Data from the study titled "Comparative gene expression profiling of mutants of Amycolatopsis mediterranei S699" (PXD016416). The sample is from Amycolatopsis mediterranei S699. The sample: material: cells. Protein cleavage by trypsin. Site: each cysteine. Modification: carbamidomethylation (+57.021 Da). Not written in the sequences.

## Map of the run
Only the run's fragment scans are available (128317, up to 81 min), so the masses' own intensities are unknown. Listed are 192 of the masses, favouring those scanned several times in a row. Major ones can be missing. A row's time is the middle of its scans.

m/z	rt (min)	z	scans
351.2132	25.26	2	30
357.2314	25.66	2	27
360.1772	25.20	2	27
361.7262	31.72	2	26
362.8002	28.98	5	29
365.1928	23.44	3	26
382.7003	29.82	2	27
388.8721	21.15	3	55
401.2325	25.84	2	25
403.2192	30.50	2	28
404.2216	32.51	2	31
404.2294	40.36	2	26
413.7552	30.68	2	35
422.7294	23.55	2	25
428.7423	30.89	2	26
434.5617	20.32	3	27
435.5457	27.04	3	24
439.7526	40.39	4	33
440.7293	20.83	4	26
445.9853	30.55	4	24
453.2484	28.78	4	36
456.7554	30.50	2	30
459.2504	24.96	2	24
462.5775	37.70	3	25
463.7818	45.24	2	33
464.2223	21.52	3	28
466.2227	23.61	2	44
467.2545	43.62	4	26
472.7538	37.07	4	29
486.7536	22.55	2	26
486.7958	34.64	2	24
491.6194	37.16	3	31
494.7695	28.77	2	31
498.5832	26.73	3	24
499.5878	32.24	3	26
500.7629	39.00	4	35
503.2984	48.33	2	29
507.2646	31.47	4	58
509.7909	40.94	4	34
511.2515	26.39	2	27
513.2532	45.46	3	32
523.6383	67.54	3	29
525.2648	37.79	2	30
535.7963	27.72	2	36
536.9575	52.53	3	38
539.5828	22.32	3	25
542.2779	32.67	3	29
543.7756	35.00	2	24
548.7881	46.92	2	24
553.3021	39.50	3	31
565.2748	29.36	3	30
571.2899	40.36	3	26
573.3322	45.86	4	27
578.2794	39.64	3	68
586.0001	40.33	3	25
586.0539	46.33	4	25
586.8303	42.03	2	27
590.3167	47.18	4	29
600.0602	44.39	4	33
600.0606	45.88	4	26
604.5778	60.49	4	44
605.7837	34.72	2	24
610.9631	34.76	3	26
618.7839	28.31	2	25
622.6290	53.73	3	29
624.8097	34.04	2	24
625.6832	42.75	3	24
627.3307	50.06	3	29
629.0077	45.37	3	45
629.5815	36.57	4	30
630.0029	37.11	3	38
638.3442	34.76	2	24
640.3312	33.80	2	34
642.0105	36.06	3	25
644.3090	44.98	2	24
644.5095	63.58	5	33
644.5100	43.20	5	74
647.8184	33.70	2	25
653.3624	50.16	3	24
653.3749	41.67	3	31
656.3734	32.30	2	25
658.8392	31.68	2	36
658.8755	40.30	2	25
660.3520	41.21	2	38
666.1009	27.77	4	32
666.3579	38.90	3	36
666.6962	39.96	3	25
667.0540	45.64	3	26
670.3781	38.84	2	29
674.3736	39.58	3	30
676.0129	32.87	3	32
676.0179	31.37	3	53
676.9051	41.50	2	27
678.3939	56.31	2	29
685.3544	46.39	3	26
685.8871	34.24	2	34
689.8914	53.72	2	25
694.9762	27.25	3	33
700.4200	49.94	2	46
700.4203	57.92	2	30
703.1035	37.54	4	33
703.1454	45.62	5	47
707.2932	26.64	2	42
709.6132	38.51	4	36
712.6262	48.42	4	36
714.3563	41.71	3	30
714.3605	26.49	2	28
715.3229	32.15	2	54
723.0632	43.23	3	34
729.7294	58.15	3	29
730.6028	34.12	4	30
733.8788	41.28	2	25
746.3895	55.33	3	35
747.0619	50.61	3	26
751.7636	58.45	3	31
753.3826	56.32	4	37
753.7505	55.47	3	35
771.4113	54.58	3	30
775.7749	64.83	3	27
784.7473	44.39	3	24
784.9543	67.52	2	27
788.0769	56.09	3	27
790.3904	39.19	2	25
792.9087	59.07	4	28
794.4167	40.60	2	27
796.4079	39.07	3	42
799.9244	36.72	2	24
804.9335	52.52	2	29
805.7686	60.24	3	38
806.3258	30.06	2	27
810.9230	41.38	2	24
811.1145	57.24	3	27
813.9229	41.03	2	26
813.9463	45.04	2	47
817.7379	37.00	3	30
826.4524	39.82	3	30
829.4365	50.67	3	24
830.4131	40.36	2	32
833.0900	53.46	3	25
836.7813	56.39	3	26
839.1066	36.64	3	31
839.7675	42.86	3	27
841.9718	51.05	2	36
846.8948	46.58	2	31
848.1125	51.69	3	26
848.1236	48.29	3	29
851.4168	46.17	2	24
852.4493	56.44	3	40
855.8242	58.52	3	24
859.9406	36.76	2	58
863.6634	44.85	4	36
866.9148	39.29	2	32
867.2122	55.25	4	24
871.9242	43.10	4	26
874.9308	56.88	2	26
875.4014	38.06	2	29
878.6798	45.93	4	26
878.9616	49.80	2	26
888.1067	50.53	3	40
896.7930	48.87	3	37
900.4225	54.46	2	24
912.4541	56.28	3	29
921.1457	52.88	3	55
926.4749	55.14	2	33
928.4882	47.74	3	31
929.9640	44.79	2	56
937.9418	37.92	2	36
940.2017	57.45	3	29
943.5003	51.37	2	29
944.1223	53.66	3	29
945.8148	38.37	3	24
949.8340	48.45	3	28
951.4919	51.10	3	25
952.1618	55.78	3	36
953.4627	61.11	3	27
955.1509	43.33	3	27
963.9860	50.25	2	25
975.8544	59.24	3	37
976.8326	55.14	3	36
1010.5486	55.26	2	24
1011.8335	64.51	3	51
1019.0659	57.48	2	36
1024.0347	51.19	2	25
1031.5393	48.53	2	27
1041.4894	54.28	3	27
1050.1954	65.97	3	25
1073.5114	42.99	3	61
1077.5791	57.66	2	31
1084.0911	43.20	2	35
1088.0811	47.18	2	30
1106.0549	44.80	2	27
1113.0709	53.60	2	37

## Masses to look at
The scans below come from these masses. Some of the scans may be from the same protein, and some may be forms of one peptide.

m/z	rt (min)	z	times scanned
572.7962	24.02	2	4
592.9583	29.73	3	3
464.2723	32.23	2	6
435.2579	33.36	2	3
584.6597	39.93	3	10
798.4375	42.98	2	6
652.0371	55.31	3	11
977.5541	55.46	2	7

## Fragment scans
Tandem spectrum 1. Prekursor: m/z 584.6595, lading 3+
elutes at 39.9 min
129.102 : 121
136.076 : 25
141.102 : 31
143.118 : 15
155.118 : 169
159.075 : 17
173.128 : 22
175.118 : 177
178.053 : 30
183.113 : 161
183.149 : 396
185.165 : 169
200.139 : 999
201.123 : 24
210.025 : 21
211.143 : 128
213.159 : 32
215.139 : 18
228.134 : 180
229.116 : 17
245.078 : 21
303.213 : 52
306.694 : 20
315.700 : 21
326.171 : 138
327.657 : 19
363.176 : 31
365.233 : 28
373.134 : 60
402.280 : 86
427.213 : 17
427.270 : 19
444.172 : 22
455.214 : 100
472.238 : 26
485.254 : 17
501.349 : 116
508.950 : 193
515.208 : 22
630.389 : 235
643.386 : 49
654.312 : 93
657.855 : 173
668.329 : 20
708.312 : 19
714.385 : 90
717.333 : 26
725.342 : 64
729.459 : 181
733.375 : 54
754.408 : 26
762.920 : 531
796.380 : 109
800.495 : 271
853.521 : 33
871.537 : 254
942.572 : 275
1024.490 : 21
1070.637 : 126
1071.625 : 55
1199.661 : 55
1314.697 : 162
Sequence: NLPIDEQAAAVEVVKR
Probability: 99%
Protein: Inosine-5'-monophosphate dehydrogenase (guaB, A0A9R0NRH9)
Identified fragments: y1 = 175.118; y2 = 303.213; y3 = 402.280; y4 = 501.349; y5 = 630.389; y5^2 = 315.700; y6 = 729.459; y6^2 = 365.233; y7 = 800.495; y8 = 871.537; y9 = 942.572; y10 = 1070.637; y11 = 1199.661; y12 = 1314.697; y12^2 = 657.855; y13^2 = 714.385; y14^2 = 762.920; y14^3 = 508.950; b2 = 228.134; y5-H2O^2 = 306.694; y8-H2O = 853.521; y8-H2O^2 = 427.270; y14-NH3^2 = 754.408; a2 = 200.139; internal LP-CO = 183.149; internal ID-CO = 201.123; internal LP = 211.143; internal ID = 229.116; internal DE = 245.078; internal PID = 326.171; internal DEQ = 373.134; internal DEQA = 444.172; internal PIDE = 455.214

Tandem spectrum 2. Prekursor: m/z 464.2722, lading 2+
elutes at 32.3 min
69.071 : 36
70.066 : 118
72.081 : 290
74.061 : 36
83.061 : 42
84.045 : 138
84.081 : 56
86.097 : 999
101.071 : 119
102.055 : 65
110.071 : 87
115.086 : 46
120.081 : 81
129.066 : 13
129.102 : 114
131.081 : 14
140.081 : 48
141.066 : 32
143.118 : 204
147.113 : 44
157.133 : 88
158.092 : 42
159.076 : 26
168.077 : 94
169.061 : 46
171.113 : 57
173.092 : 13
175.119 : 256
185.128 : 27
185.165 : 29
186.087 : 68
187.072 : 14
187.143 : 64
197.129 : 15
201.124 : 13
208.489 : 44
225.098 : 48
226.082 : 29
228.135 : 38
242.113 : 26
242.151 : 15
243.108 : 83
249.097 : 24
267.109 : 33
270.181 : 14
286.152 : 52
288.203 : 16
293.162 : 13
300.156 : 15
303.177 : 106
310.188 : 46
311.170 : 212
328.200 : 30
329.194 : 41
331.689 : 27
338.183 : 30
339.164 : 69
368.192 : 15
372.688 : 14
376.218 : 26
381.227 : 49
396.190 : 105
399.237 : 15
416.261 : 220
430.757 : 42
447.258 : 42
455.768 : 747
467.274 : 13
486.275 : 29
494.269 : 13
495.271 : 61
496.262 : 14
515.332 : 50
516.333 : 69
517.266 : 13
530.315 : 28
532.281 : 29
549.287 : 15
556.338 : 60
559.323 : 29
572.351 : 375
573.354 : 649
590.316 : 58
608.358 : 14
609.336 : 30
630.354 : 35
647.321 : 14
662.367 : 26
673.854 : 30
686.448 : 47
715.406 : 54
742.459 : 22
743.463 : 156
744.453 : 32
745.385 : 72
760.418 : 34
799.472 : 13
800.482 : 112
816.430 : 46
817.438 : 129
Sequence: QGGIGVLQR
Probability: 99%
Protein: Inosine-5'-monophosphate dehydrogenase (guaB, A0A9R0NRH9)
Identified fragments: y1 = 175.119; y2 = 303.177; y3 = 416.261; y4 = 515.332; y5 = 572.351; y7 = 742.459; y8 = 799.472; b2 = 186.087; b3 = 243.108; y2-NH3 = 286.152; y3-NH3 = 399.237; b2-H2O = 168.077; b2-NH3 = 169.061; b3-H2O = 225.098; b3-NH3 = 226.082; b4-H2O = 338.183; b4-NH3 = 339.164; b5-NH3 = 396.190; b6-H2O = 494.269; a1 = 101.071; a2 = 158.092; internal GI-CO = 143.118; internal GI = 171.113; internal GGI = 228.135; internal LQ = 242.151; internal IGV = 270.181; imm. V = 72.081; imm. Q-NH3 = 84.045; imm. L/I = 86.097

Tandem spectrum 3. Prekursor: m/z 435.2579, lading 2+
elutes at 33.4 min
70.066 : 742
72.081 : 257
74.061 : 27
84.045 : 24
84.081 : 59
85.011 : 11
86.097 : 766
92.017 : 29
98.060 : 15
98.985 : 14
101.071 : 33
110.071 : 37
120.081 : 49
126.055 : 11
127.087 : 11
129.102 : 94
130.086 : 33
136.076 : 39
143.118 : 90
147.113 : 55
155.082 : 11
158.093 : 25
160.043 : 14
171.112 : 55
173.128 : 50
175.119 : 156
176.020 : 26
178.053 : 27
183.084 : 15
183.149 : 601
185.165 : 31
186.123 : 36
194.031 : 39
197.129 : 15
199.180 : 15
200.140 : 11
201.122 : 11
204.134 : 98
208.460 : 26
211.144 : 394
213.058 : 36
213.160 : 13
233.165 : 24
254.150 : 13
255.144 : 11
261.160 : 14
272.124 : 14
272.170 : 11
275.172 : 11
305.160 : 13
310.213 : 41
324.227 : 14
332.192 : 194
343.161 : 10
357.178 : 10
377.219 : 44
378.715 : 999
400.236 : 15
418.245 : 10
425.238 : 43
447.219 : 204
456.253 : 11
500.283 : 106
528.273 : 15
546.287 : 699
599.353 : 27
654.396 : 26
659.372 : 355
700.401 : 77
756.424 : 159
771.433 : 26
Sequence: LPIVDGAGK
Probability: 99%
Protein: Inosine-5'-monophosphate dehydrogenase (guaB, A0A9R0NRH9)
Identified fragments: y1 = 147.113; y2 = 204.134; y3 = 275.172; y4 = 332.192; y5 = 447.219; y6 = 546.287; y7 = 659.372; y8 = 756.424; y8^2 = 378.715; b2 = 211.144; b3 = 324.227; y1-H2O = 129.102; y1-NH3 = 130.086; y2-H2O = 186.123; y6-H2O = 528.273; a2 = 183.149; internal IV-CO = 185.165; internal IV = 213.160; internal VDG = 272.124; internal PIV = 310.213; internal VDGA = 343.161; internal PIVD = 425.238; imm. P = 70.066; imm. V = 72.081; imm. K-NH3 = 84.081; imm. L/I = 86.097

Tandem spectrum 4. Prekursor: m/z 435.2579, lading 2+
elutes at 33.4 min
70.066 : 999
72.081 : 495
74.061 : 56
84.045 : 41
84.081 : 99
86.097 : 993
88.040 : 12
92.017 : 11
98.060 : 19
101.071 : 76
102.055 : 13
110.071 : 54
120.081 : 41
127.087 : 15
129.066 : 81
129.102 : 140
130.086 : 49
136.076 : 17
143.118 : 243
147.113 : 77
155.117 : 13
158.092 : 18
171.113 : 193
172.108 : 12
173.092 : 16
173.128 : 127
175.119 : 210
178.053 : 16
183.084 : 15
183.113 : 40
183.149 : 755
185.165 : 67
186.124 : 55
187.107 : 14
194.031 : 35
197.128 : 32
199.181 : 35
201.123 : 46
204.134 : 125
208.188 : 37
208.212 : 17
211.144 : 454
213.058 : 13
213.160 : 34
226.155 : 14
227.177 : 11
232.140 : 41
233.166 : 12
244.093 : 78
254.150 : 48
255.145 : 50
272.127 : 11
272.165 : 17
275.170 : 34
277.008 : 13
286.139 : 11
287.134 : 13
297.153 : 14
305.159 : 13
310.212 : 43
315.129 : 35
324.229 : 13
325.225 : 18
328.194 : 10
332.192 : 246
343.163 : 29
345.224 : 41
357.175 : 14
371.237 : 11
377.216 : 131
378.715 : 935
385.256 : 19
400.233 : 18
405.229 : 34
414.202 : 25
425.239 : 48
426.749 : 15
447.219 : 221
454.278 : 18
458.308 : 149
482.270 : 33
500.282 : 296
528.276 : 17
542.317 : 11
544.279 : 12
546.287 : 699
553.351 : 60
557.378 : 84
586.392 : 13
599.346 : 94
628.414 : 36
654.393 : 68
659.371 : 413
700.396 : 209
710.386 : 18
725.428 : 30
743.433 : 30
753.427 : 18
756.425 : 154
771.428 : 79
The same precursor as scan 3 and at about the same time. The peaks in common include scan 3's y2, y3, y4, y5, y6, y7, y8 and y8^2.
Sequence: LPIVDGAGK
Probability: 99%
Protein: Inosine-5'-monophosphate dehydrogenase (guaB, A0A9R0NRH9)
Identified fragments: y1 = 147.113; y2 = 204.134; y3 = 275.170; y4 = 332.192; y5 = 447.219; y6 = 546.287; y7 = 659.371; y8 = 756.425; y8^2 = 378.715; b2 = 211.144; b3 = 324.229; y1-H2O = 129.102; y1-NH3 = 130.086; y2-H2O = 186.124; y2-NH3 = 187.107; y6-H2O = 528.276; a2 = 183.149; p-NH3^2 = 426.749; internal GA-CO = 101.071; internal GA = 129.066; internal IV-CO = 185.165; internal IV = 213.160; internal DGA = 244.093; internal PIV = 310.212; internal VDGA = 343.163; internal PIVD = 425.239; imm. P = 70.066; imm. V = 72.081; imm. K-NH3 = 84.081; imm. L/I = 86.097; imm. D = 88.040

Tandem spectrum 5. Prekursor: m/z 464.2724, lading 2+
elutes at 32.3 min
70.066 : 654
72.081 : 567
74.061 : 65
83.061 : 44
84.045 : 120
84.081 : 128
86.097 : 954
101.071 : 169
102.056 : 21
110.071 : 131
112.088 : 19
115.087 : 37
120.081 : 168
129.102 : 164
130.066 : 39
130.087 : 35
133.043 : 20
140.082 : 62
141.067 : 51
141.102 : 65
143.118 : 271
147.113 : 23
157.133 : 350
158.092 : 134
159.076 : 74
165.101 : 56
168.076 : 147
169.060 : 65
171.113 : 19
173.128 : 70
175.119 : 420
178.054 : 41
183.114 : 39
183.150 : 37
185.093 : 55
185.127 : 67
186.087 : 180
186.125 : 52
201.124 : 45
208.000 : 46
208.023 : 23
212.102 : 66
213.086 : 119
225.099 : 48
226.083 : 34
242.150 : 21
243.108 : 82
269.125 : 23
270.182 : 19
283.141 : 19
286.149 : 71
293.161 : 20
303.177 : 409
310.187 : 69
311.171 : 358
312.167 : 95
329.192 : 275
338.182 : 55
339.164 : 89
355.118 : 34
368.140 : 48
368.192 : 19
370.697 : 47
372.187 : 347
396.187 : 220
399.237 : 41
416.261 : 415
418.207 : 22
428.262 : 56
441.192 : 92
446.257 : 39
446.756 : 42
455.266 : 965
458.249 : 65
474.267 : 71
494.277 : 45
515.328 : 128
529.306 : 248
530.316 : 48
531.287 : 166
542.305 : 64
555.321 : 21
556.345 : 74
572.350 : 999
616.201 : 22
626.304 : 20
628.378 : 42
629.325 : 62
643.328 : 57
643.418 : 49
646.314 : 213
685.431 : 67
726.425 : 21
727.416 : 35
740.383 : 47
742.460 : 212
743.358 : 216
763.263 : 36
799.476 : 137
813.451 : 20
The same precursor as scan 2 and at about the same time. Recurring here: that scan's b3, y1, y2, y3, y4, y5, y7 and y8.
Sequence: QGGIGVLQR
Probability: 99%
Protein: Inosine-5'-monophosphate dehydrogenase (guaB, A0A9R0NRH9)
Identified fragments: y1 = 175.119; y2 = 303.177; y3 = 416.261; y4 = 515.328; y5 = 572.350; y6 = 685.431; y7 = 742.460; y8 = 799.476; b2 = 186.087; b3 = 243.108; y2-NH3 = 286.149; y3-NH3 = 399.237; y5-NH3 = 555.321; b2-H2O = 168.076; b2-NH3 = 169.060; b3-H2O = 225.099; b3-NH3 = 226.083; b4-H2O = 338.182; b4-NH3 = 339.164; b5-NH3 = 396.187; a1 = 101.071; a2 = 158.092; p-H2O^2 = 455.266; internal GI-CO = 143.118; internal GI = 171.113; internal LQ = 242.150; internal IGV = 270.182; imm. V = 72.081; imm. Q-NH3 = 84.045; imm. L/I = 86.097; imm. R-NH3 = 112.088
Another precursor seems to contribute: ISAIGVGPGR/2 at m/z 463.77, with b2 = 201.124; y3 = 329.192; y6 = 542.305; y8 = 726.425; y9 = 813.451

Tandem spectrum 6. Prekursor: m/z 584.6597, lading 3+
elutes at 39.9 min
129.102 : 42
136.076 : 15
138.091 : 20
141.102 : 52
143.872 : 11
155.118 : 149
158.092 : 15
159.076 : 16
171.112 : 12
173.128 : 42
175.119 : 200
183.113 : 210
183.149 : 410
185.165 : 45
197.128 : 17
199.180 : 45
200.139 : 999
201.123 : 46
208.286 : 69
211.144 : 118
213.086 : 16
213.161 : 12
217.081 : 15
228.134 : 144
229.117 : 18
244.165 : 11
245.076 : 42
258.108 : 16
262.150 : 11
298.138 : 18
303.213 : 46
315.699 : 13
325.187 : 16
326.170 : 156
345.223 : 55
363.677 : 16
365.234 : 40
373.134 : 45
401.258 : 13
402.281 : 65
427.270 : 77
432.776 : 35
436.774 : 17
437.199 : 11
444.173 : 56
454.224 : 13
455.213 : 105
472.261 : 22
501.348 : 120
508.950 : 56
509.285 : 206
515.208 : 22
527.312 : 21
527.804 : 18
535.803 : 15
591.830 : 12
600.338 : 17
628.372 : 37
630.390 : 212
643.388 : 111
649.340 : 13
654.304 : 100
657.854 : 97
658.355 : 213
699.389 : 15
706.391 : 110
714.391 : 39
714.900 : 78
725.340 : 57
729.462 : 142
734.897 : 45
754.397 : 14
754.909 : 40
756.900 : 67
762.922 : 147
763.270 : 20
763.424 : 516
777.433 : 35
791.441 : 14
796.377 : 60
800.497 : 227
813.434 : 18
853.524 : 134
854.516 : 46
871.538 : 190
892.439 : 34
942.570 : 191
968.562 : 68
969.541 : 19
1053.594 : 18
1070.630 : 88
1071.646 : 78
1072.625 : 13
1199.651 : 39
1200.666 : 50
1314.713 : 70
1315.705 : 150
Same precursor as scan 1 and at about the same time. Recurring here: scan 1's y8, y9, y10, y12, y12^2, y13^2, y14^2 and y14^3.
Sequence: NLPIDEQAAAVEVVKR
Probability: 99%
Protein: Inosine-5'-monophosphate dehydrogenase (guaB, A0A9R0NRH9)
Identified fragments: y1 = 175.119; y2 = 303.213; y3 = 402.281; y4 = 501.348; y5 = 630.390; y5^2 = 315.699; y6 = 729.462; y6^2 = 365.234; y7 = 800.497; y8 = 871.538; y9 = 942.570; y10 = 1070.630; y11^2 = 600.338; y12 = 1314.713; y12^2 = 657.854; y13^2 = 714.391; y14^2 = 762.922; y14^3 = 508.950; b2 = 228.134; b3 = 325.187; y1-NH3 = 158.092; y8-H2O = 853.524; y8-NH3 = 854.516; y8-H2O^2 = 427.270; y10-NH3 = 1053.594; y10-NH3^2 = 527.312; y11-NH3^2 = 591.830; y12-NH3^2 = 649.340; a2 = 200.139; internal AV = 171.112; internal LP-CO = 183.149; internal ID-CO = 201.123; internal LP = 211.144; internal DE-CO = 217.081; internal ID = 229.117; internal DE = 245.076; internal EQ = 258.108; internal PID = 326.170; internal DEQ = 373.134; internal DEQA = 444.173; internal PIDE = 455.213; internal PIDEQA = 654.304

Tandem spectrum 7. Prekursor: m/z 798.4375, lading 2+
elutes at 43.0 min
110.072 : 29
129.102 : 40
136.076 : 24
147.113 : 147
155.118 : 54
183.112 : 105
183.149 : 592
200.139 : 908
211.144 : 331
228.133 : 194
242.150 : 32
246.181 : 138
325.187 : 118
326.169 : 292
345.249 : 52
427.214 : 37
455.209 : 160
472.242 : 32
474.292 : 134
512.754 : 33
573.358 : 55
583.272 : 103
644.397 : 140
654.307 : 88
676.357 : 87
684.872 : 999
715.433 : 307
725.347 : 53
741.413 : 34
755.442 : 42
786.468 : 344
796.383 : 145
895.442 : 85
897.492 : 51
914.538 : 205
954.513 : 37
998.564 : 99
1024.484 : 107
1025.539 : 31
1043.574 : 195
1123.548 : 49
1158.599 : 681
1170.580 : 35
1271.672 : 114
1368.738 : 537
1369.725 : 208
Against scan 1, the neutral mass is about 156.10 Da lighter. The peaks in common include scan 1's b2. Moved by the same mass: that scan's y2 to 147.113 (y1 here), y3 to 246.181 (y2 here), y4 to 345.249 (y3 here), y5 to 474.292 (y4 here), y6 to 573.358 (y5 here).
Sequence: NLPIDEQAAAVEVVK
Probability: 99%
Protein: Inosine-5'-monophosphate dehydrogenase (guaB, A0A9R0NRH9)
Identified fragments: y1 = 147.113; y2 = 246.181; y3 = 345.249; y4 = 474.292; y5 = 573.358; y6 = 644.397; y7 = 715.433; y8 = 786.468; y9 = 914.538; y10 = 1043.574; y11 = 1158.599; y12 = 1271.672; y13 = 1368.738; y13^2 = 684.872; y14^2 = 741.413; b2 = 228.133; b3 = 325.187; y1-H2O = 129.102; y13-NH3^2 = 676.357; a2 = 200.139; internal LP-CO = 183.149; internal LP = 211.144; internal AAV = 242.150; internal PID = 326.169; internal PIDEQ = 583.272; internal PIDEQA = 654.307

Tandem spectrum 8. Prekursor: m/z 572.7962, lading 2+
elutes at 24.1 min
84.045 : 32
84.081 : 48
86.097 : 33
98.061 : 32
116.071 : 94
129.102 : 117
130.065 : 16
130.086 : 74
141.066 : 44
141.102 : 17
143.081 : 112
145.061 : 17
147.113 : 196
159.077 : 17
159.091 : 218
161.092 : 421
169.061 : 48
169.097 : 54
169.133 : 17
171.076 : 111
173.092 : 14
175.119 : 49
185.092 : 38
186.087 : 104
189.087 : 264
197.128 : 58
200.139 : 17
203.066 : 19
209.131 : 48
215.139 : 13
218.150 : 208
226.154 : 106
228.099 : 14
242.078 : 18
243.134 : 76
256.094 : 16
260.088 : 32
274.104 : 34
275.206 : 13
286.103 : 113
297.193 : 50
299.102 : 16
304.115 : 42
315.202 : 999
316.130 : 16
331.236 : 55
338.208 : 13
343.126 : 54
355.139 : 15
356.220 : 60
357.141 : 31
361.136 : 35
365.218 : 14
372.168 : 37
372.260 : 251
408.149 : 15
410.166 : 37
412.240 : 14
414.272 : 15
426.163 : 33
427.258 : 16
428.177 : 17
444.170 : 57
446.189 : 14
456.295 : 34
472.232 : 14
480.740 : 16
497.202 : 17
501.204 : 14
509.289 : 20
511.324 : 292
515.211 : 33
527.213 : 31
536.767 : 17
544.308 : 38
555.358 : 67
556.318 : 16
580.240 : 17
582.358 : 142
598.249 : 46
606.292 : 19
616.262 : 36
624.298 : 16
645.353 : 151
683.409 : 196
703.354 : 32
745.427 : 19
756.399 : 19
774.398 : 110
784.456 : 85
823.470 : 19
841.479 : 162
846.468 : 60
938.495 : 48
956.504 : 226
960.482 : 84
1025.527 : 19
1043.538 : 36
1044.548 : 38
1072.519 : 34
Sequence: TSDGTTAPVPAK
Probability: 99%
Protein: Inosine-5'-monophosphate dehydrogenase (guaB, A0A9R0NRH9)
Identified fragments: y1 = 147.113; y2 = 218.150; y3 = 315.202; y4 = 414.272; y5 = 511.324; y6 = 582.358; y7 = 683.409; y8 = 784.456; y9 = 841.479; y10 = 956.504; y11 = 1043.538; b2 = 189.087; b3 = 304.115; b4 = 361.136; y1-H2O = 129.102; y1-NH3 = 130.086; y2-H2O = 200.139; y3-H2O = 297.193; y9-H2O = 823.470; y9-H2O^2 = 412.240; y10-H2O = 938.495; y11-H2O = 1025.527; b2-H2O = 171.076; b3-H2O = 286.103; b4-H2O = 343.126; b5-H2O = 444.170; b7-H2O = 616.262; a2 = 161.092; internal GT-H2O = 141.066; internal AP-CO = 141.102; internal GT = 159.077; internal AP = 169.097; internal PV-CO = 169.133; internal TA = 173.092; internal PV = 197.128; internal SD = 203.066; internal SDG-H2O = 242.078; internal DGT-H2O = 256.094; internal SDG = 260.088; internal DGT = 274.104; internal APVP = 365.218; imm. K-NH3 = 84.081; y11 iso1 = 1044.548
Another precursor seems to contribute: ANWETGDPKK/2 at m/z 573.28, with b2 = 186.087; y2 = 275.206; b3 = 372.168; y3 = 372.260; y5 = 544.308; y6 = 645.353; y7 = 774.398; y8 = 960.482

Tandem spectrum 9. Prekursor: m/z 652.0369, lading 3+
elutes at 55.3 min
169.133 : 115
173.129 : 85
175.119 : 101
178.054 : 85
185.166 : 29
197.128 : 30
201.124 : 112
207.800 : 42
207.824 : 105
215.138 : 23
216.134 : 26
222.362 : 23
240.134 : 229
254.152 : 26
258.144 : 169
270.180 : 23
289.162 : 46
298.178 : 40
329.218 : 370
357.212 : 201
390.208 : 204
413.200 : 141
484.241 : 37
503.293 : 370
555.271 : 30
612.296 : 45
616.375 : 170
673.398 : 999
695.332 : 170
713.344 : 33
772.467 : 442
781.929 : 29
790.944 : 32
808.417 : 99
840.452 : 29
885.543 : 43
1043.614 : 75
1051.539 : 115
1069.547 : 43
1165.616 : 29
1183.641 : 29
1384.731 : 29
Sequence: ISGVPVTDAAGTLVGIITNR
Probability: 99%
Protein: Inosine-5'-monophosphate dehydrogenase (guaB, A0A9R0NRH9)
Identified fragments: y1 = 175.119; y2 = 289.162; y3 = 390.208; y4 = 503.293; y5 = 616.375; y6 = 673.398; y7 = 772.467; y8 = 885.543; y10 = 1043.614; b2 = 201.124; b3 = 258.144; b4 = 357.212; b9 = 840.452; b12 = 1069.547; y14-NH3 = 1384.731; b3-H2O = 240.134; b12-H2O = 1051.539; a2 = 173.129; a4 = 329.218; internal VP-CO = 169.133; internal VP = 197.128; internal TL = 215.138; internal GVP = 254.152; internal LVG = 270.180; internal PVT = 298.178; internal PVTD = 413.200; internal PVTDA = 484.241

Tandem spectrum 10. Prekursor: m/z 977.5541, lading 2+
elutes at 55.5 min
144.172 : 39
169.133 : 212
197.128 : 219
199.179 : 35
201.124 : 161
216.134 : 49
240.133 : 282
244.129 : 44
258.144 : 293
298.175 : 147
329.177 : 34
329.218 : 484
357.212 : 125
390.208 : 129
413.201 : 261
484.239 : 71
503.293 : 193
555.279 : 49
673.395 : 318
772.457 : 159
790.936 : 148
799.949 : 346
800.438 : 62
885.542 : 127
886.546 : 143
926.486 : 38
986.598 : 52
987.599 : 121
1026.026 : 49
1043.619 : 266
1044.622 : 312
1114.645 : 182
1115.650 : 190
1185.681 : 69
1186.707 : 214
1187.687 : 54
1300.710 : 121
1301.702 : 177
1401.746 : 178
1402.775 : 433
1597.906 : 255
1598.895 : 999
The same neutral mass as scan 9, at another charge and at about the same time. Shared peaks include that scan's b3, b4, y3, y4, y6, y7, y8 and y10.
Sequence: ISGVPVTDAAGTLVGIITNR
Probability: 99%
Protein: Inosine-5'-monophosphate dehydrogenase (guaB, A0A9R0NRH9)
Identified fragments: y3 = 390.208; y4 = 503.293; y6 = 673.395; y7 = 772.457; y8 = 885.542; y9 = 986.598; y10 = 1043.619; y11 = 1114.645; y12 = 1185.681; y13 = 1300.710; y14 = 1401.746; y16 = 1597.906; b2 = 201.124; b3 = 258.144; b4 = 357.212; y16-NH3^2 = 790.936; b3-H2O = 240.133; a4 = 329.218; internal SGV = 244.129; internal PVT = 298.175; internal PVTD = 413.201; internal PVTDA = 484.239; internal PVTDAA = 555.279; y8 iso1 = 886.546; y10 iso1 = 1044.622; y11 iso1 = 1115.650; y13 iso1 = 1301.702

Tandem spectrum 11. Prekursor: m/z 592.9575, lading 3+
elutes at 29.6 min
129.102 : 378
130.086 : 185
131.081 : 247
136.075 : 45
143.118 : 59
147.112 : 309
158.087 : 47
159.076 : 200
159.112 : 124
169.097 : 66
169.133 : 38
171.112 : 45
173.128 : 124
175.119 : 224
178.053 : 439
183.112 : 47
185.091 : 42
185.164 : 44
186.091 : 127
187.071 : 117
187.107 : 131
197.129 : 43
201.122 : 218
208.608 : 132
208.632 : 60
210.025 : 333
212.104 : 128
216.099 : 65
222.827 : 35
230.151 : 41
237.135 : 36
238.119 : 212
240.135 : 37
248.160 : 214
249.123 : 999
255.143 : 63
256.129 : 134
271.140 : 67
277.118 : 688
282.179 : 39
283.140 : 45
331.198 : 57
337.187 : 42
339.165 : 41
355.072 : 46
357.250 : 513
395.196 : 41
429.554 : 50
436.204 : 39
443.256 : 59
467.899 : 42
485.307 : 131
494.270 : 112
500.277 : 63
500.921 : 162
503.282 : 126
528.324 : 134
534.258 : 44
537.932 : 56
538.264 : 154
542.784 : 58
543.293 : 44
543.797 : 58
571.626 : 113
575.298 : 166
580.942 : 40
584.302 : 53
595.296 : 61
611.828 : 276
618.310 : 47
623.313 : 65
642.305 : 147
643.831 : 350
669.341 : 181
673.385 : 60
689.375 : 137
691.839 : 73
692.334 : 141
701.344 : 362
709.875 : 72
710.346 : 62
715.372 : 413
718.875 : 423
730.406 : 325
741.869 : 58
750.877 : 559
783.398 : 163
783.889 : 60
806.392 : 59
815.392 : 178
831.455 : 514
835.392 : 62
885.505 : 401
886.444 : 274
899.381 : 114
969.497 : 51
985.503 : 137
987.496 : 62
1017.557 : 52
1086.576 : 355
Sequence: FEVDHSRPVSEVM(ox)TK
Probability: 99%
Protein: Inosine-5'-monophosphate dehydrogenase (guaB, A0A9R0NRH9)
Identified fragments: y1 = 147.112; y2 = 248.160; y3 = 395.196; y4 = 494.270; y5 = 623.313; y6 = 710.346; y10^2 = 575.298; y11^2 = 643.831; y12^2 = 701.344; y12^3 = 467.899; y13^2 = 750.877; y13^3 = 500.921; y14^2 = 815.392; b2 = 277.118; b7^2 = 436.204; b11^2 = 642.305; b12^2 = 691.839; y1-H2O = 129.102; y1-NH3 = 130.086; y2-H2O = 230.151; y3-CH4SO = 331.198; y6-H2O = 692.334; y11-CH4SO^2 = 611.828; y12-CH4SO^2 = 669.341; y13-CH4SO^2 = 718.875; y13-H2O^2 = 741.869; y14-CH4SO^2 = 783.398; y14-H2O^2 = 806.392; a2 = 249.123; p-CH4SO^3 = 571.626

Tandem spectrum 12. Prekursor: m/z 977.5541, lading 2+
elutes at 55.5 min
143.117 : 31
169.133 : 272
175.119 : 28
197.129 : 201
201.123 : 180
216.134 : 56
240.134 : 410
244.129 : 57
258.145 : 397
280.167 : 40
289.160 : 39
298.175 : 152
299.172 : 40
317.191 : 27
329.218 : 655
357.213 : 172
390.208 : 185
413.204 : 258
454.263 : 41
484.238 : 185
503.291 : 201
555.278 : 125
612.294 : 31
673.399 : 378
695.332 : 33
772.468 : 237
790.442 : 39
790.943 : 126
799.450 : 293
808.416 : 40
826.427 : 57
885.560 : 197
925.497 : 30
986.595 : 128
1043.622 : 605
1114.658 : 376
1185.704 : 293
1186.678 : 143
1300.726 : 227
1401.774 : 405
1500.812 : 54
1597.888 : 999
Same precursor as scan 10 and at about the same time. The peaks in common include scan 10's y8, y9, y10, y11, y12, y13, y14 and y16.
Sequence: ISGVPVTDAAGTLVGIITNR
Probability: 99%
Protein: Inosine-5'-monophosphate dehydrogenase (guaB, A0A9R0NRH9)
Identified fragments: y1 = 175.119; y2 = 289.160; y3 = 390.208; y4 = 503.291; y6 = 673.399; y7 = 772.468; y8 = 885.560; y9 = 986.595; y10 = 1043.622; y11 = 1114.658; y12 = 1185.704; y13 = 1300.726; y14 = 1401.774; y16 = 1597.888; y16^2 = 799.450; b2 = 201.123; b3 = 258.145; b4 = 357.213; b5 = 454.263; y16-H2O^2 = 790.442; y16-NH3^2 = 790.943; b3-H2O = 240.134; a4 = 329.218; internal VP-CO = 169.133; internal VP = 197.129; internal SGV = 244.129; internal PVT-H2O = 280.167; internal PVT = 298.175; internal PVTD = 413.204; internal PVTDA = 484.238; internal PVTDAA = 555.278

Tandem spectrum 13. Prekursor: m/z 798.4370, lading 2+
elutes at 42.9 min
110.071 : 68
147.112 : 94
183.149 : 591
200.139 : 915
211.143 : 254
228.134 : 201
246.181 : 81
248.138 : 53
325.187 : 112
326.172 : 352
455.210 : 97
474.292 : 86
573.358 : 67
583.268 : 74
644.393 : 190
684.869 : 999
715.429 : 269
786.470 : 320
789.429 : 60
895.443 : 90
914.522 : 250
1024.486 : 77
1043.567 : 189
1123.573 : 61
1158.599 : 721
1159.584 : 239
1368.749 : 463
The same precursor as scan 7 and at about the same time. Shared peaks include that scan's y6, y7, y8, y9, y10, y11, y13 and y13^2.
Sequence: NLPIDEQAAAVEVVK
Probability: 99%
Protein: Inosine-5'-monophosphate dehydrogenase (guaB, A0A9R0NRH9)
Identified fragments: y1 = 147.112; y2 = 246.181; y4 = 474.292; y5 = 573.358; y6 = 644.393; y7 = 715.429; y8 = 786.470; y9 = 914.522; y10 = 1043.567; y11 = 1158.599; y13 = 1368.749; y13^2 = 684.869; b2 = 228.134; b3 = 325.187; a2 = 200.139; p-H2O^2 = 789.429; internal LP-CO = 183.149; internal LP = 211.143; internal PID = 326.172; internal PIDE = 455.210; internal PIDEQ = 583.268

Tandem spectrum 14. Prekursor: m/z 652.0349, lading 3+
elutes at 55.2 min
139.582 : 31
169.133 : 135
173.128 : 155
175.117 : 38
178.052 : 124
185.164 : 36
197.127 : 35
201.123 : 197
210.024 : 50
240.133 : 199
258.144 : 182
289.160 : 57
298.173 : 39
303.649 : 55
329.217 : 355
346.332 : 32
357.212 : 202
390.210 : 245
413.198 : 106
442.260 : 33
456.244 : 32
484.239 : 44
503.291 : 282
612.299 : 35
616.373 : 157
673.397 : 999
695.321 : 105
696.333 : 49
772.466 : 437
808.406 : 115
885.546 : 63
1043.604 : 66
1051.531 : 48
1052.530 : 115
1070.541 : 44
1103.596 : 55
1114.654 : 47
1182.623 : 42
Same precursor as scan 9 and at about the same time. Shared peaks include that scan's y2, y3, y4, y5, y6, y7, y8 and y10.
Sequence: ISGVPVTDAAGTLVGIITNR
Probability: 99%
Protein: Inosine-5'-monophosphate dehydrogenase (guaB, A0A9R0NRH9)
Identified fragments: y1 = 175.117; y2 = 289.160; y3 = 390.210; y4 = 503.291; y5 = 616.373; y6 = 673.397; y7 = 772.466; y8 = 885.546; y10 = 1043.604; y11 = 1114.654; b2 = 201.123; b3 = 258.144; b4 = 357.212; b13 = 1182.623; b3-H2O = 240.133; b12-H2O = 1051.531; a2 = 173.128; a4 = 329.217; internal VP-CO = 169.133; internal VP = 197.127; internal PVT = 298.173; internal PVTD = 413.198; internal PVTDA = 484.239

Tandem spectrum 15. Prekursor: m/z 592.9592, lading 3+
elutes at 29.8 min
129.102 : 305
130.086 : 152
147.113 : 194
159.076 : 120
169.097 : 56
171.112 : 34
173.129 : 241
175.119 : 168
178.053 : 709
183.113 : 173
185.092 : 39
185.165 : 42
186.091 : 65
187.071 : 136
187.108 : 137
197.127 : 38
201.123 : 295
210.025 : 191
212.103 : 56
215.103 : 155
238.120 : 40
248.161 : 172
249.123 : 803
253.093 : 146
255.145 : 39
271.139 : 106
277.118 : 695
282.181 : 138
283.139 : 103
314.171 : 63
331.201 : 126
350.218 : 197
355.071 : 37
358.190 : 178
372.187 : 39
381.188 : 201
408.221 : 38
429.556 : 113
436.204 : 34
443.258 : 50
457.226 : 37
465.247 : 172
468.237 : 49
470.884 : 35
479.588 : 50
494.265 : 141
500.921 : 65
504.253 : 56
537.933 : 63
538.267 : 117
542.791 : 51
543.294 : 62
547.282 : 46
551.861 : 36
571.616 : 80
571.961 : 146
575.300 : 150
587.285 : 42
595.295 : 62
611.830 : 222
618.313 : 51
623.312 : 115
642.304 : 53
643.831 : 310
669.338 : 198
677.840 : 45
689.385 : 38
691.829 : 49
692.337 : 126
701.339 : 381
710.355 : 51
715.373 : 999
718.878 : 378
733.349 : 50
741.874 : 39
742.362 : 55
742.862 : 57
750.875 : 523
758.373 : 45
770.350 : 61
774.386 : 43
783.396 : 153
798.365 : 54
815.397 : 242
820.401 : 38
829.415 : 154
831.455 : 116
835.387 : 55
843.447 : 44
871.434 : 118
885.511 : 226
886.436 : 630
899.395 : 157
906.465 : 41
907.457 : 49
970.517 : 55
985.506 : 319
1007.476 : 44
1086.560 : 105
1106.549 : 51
The same precursor as scan 11 and at about the same time. Shared peaks include scan 11's y4, y5, y10^2, y11^2, y12^2, y13^2, y13^3 and y14^2.
Sequence: FEVDHSRPVSEVM(ox)TK
Probability: 99%
Protein: Inosine-5'-monophosphate dehydrogenase (guaB, A0A9R0NRH9)
Identified fragments: y1 = 147.113; y2 = 248.161; y4 = 494.265; y5 = 623.312; y8 = 906.465; y10^2 = 575.300; y11^2 = 643.831; y12^2 = 701.339; y13^2 = 750.875; y13^3 = 500.921; y14^2 = 815.397; b2 = 277.118; b7^2 = 436.204; b11^2 = 642.304; b12^2 = 691.829; y1-H2O = 129.102; y1-NH3 = 130.086; y6-H2O = 692.337; y11-CH4SO^2 = 611.830; y13-CH4SO^2 = 718.878; y13-H2O^2 = 741.874; y13-NH3^2 = 742.362; y14-CH4SO^2 = 783.396; a2 = 249.123; p-NH3^3 = 587.285; y13-NH3^2 iso1 = 742.862
Another precursor seems to contribute: VTVGNPASEGVR/2 at m/z 593.31, with y1 = 175.119; b2 = 201.123; y5 = 547.282; y7 = 715.373; y8 = 829.415; y9 = 886.436; y10 = 985.506; y11 = 1086.560

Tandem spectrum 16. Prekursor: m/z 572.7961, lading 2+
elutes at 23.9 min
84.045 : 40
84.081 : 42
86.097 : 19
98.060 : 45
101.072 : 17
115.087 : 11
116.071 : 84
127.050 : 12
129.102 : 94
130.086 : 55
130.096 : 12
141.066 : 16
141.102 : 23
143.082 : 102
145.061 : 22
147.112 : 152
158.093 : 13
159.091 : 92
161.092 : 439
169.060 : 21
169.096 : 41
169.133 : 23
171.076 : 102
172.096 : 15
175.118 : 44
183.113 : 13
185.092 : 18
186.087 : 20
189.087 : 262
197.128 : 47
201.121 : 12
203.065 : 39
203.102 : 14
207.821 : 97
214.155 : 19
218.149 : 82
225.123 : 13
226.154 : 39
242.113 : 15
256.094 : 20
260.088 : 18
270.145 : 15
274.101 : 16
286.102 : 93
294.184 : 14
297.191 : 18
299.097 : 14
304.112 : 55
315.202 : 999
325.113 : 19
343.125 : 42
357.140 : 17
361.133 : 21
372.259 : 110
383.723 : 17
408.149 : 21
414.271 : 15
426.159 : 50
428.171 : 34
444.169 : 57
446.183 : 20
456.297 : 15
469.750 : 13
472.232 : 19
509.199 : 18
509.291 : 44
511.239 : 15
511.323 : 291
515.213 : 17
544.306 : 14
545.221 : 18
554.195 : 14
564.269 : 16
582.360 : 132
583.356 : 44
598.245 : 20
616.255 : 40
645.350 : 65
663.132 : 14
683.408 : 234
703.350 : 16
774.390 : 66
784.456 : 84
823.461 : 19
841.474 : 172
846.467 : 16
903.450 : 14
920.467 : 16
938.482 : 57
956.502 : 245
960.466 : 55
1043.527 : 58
Same precursor as scan 8 and at about the same time. Recurring here: scan 8's y4, y5, y6, y7, y8, y9, y10 and y11.
Sequence: TSDGTTAPVPAK
Probability: 99%
Protein: Inosine-5'-monophosphate dehydrogenase (guaB, A0A9R0NRH9)
Identified fragments: y1 = 147.112; y2 = 218.149; y3 = 315.202; y4 = 414.271; y5 = 511.323; y6 = 582.360; y7 = 683.408; y8 = 784.456; y9 = 841.474; y10 = 956.502; y11 = 1043.527; b2 = 189.087; b3 = 304.112; b4 = 361.133; y1-H2O = 129.102; y1-NH3 = 130.086; y2-NH3 = 201.121; y3-H2O = 297.191; y8-H2O^2 = 383.723; y9-H2O = 823.461; y10-H2O^2 = 469.750; b2-H2O = 171.076; b3-H2O = 286.102; b4-H2O = 343.125; b5-H2O = 444.169; b6-H2O = 545.221; b7-H2O = 616.255; a2 = 161.092; internal AP-CO = 141.102; internal AP = 169.096; internal PV-CO = 169.133; internal TT-H2O = 185.092; internal PV = 197.128; internal SD = 203.065; internal TT = 203.102; internal DGT-H2O = 256.094; internal SDG = 260.088; internal TAP = 270.145; internal DGT = 274.101; imm. K-NH3 = 84.081

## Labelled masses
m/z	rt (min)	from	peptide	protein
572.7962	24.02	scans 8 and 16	TSDGTTAPVPAK	guaB
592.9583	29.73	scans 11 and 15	FEVDHSRPVSEVM(ox)TK	guaB
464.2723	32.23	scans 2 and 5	QGGIGVLQR	guaB
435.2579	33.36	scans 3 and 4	LPIVDGAGK	guaB
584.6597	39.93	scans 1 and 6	NLPIDEQAAAVEVVKR	guaB
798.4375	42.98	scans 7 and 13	NLPIDEQAAAVEVVK	guaB
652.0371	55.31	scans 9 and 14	ISGVPVTDAAGTLVGIITNR	guaB
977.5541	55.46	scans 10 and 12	ISGVPVTDAAGTLVGIITNR	guaB

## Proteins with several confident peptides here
- Scans 1, 2, 3, 4, 5, 6, 7, 8, 9, 10, 11, 12, 13, 14, 15 and 16: 7 peptides of Inosine-5'-monophosphate dehydrogenase (guaB, A0A9R0NRH9). These scans cover residues 2-13, 74-98, 128-147, 151-165 and 192-200 of its 503 residues.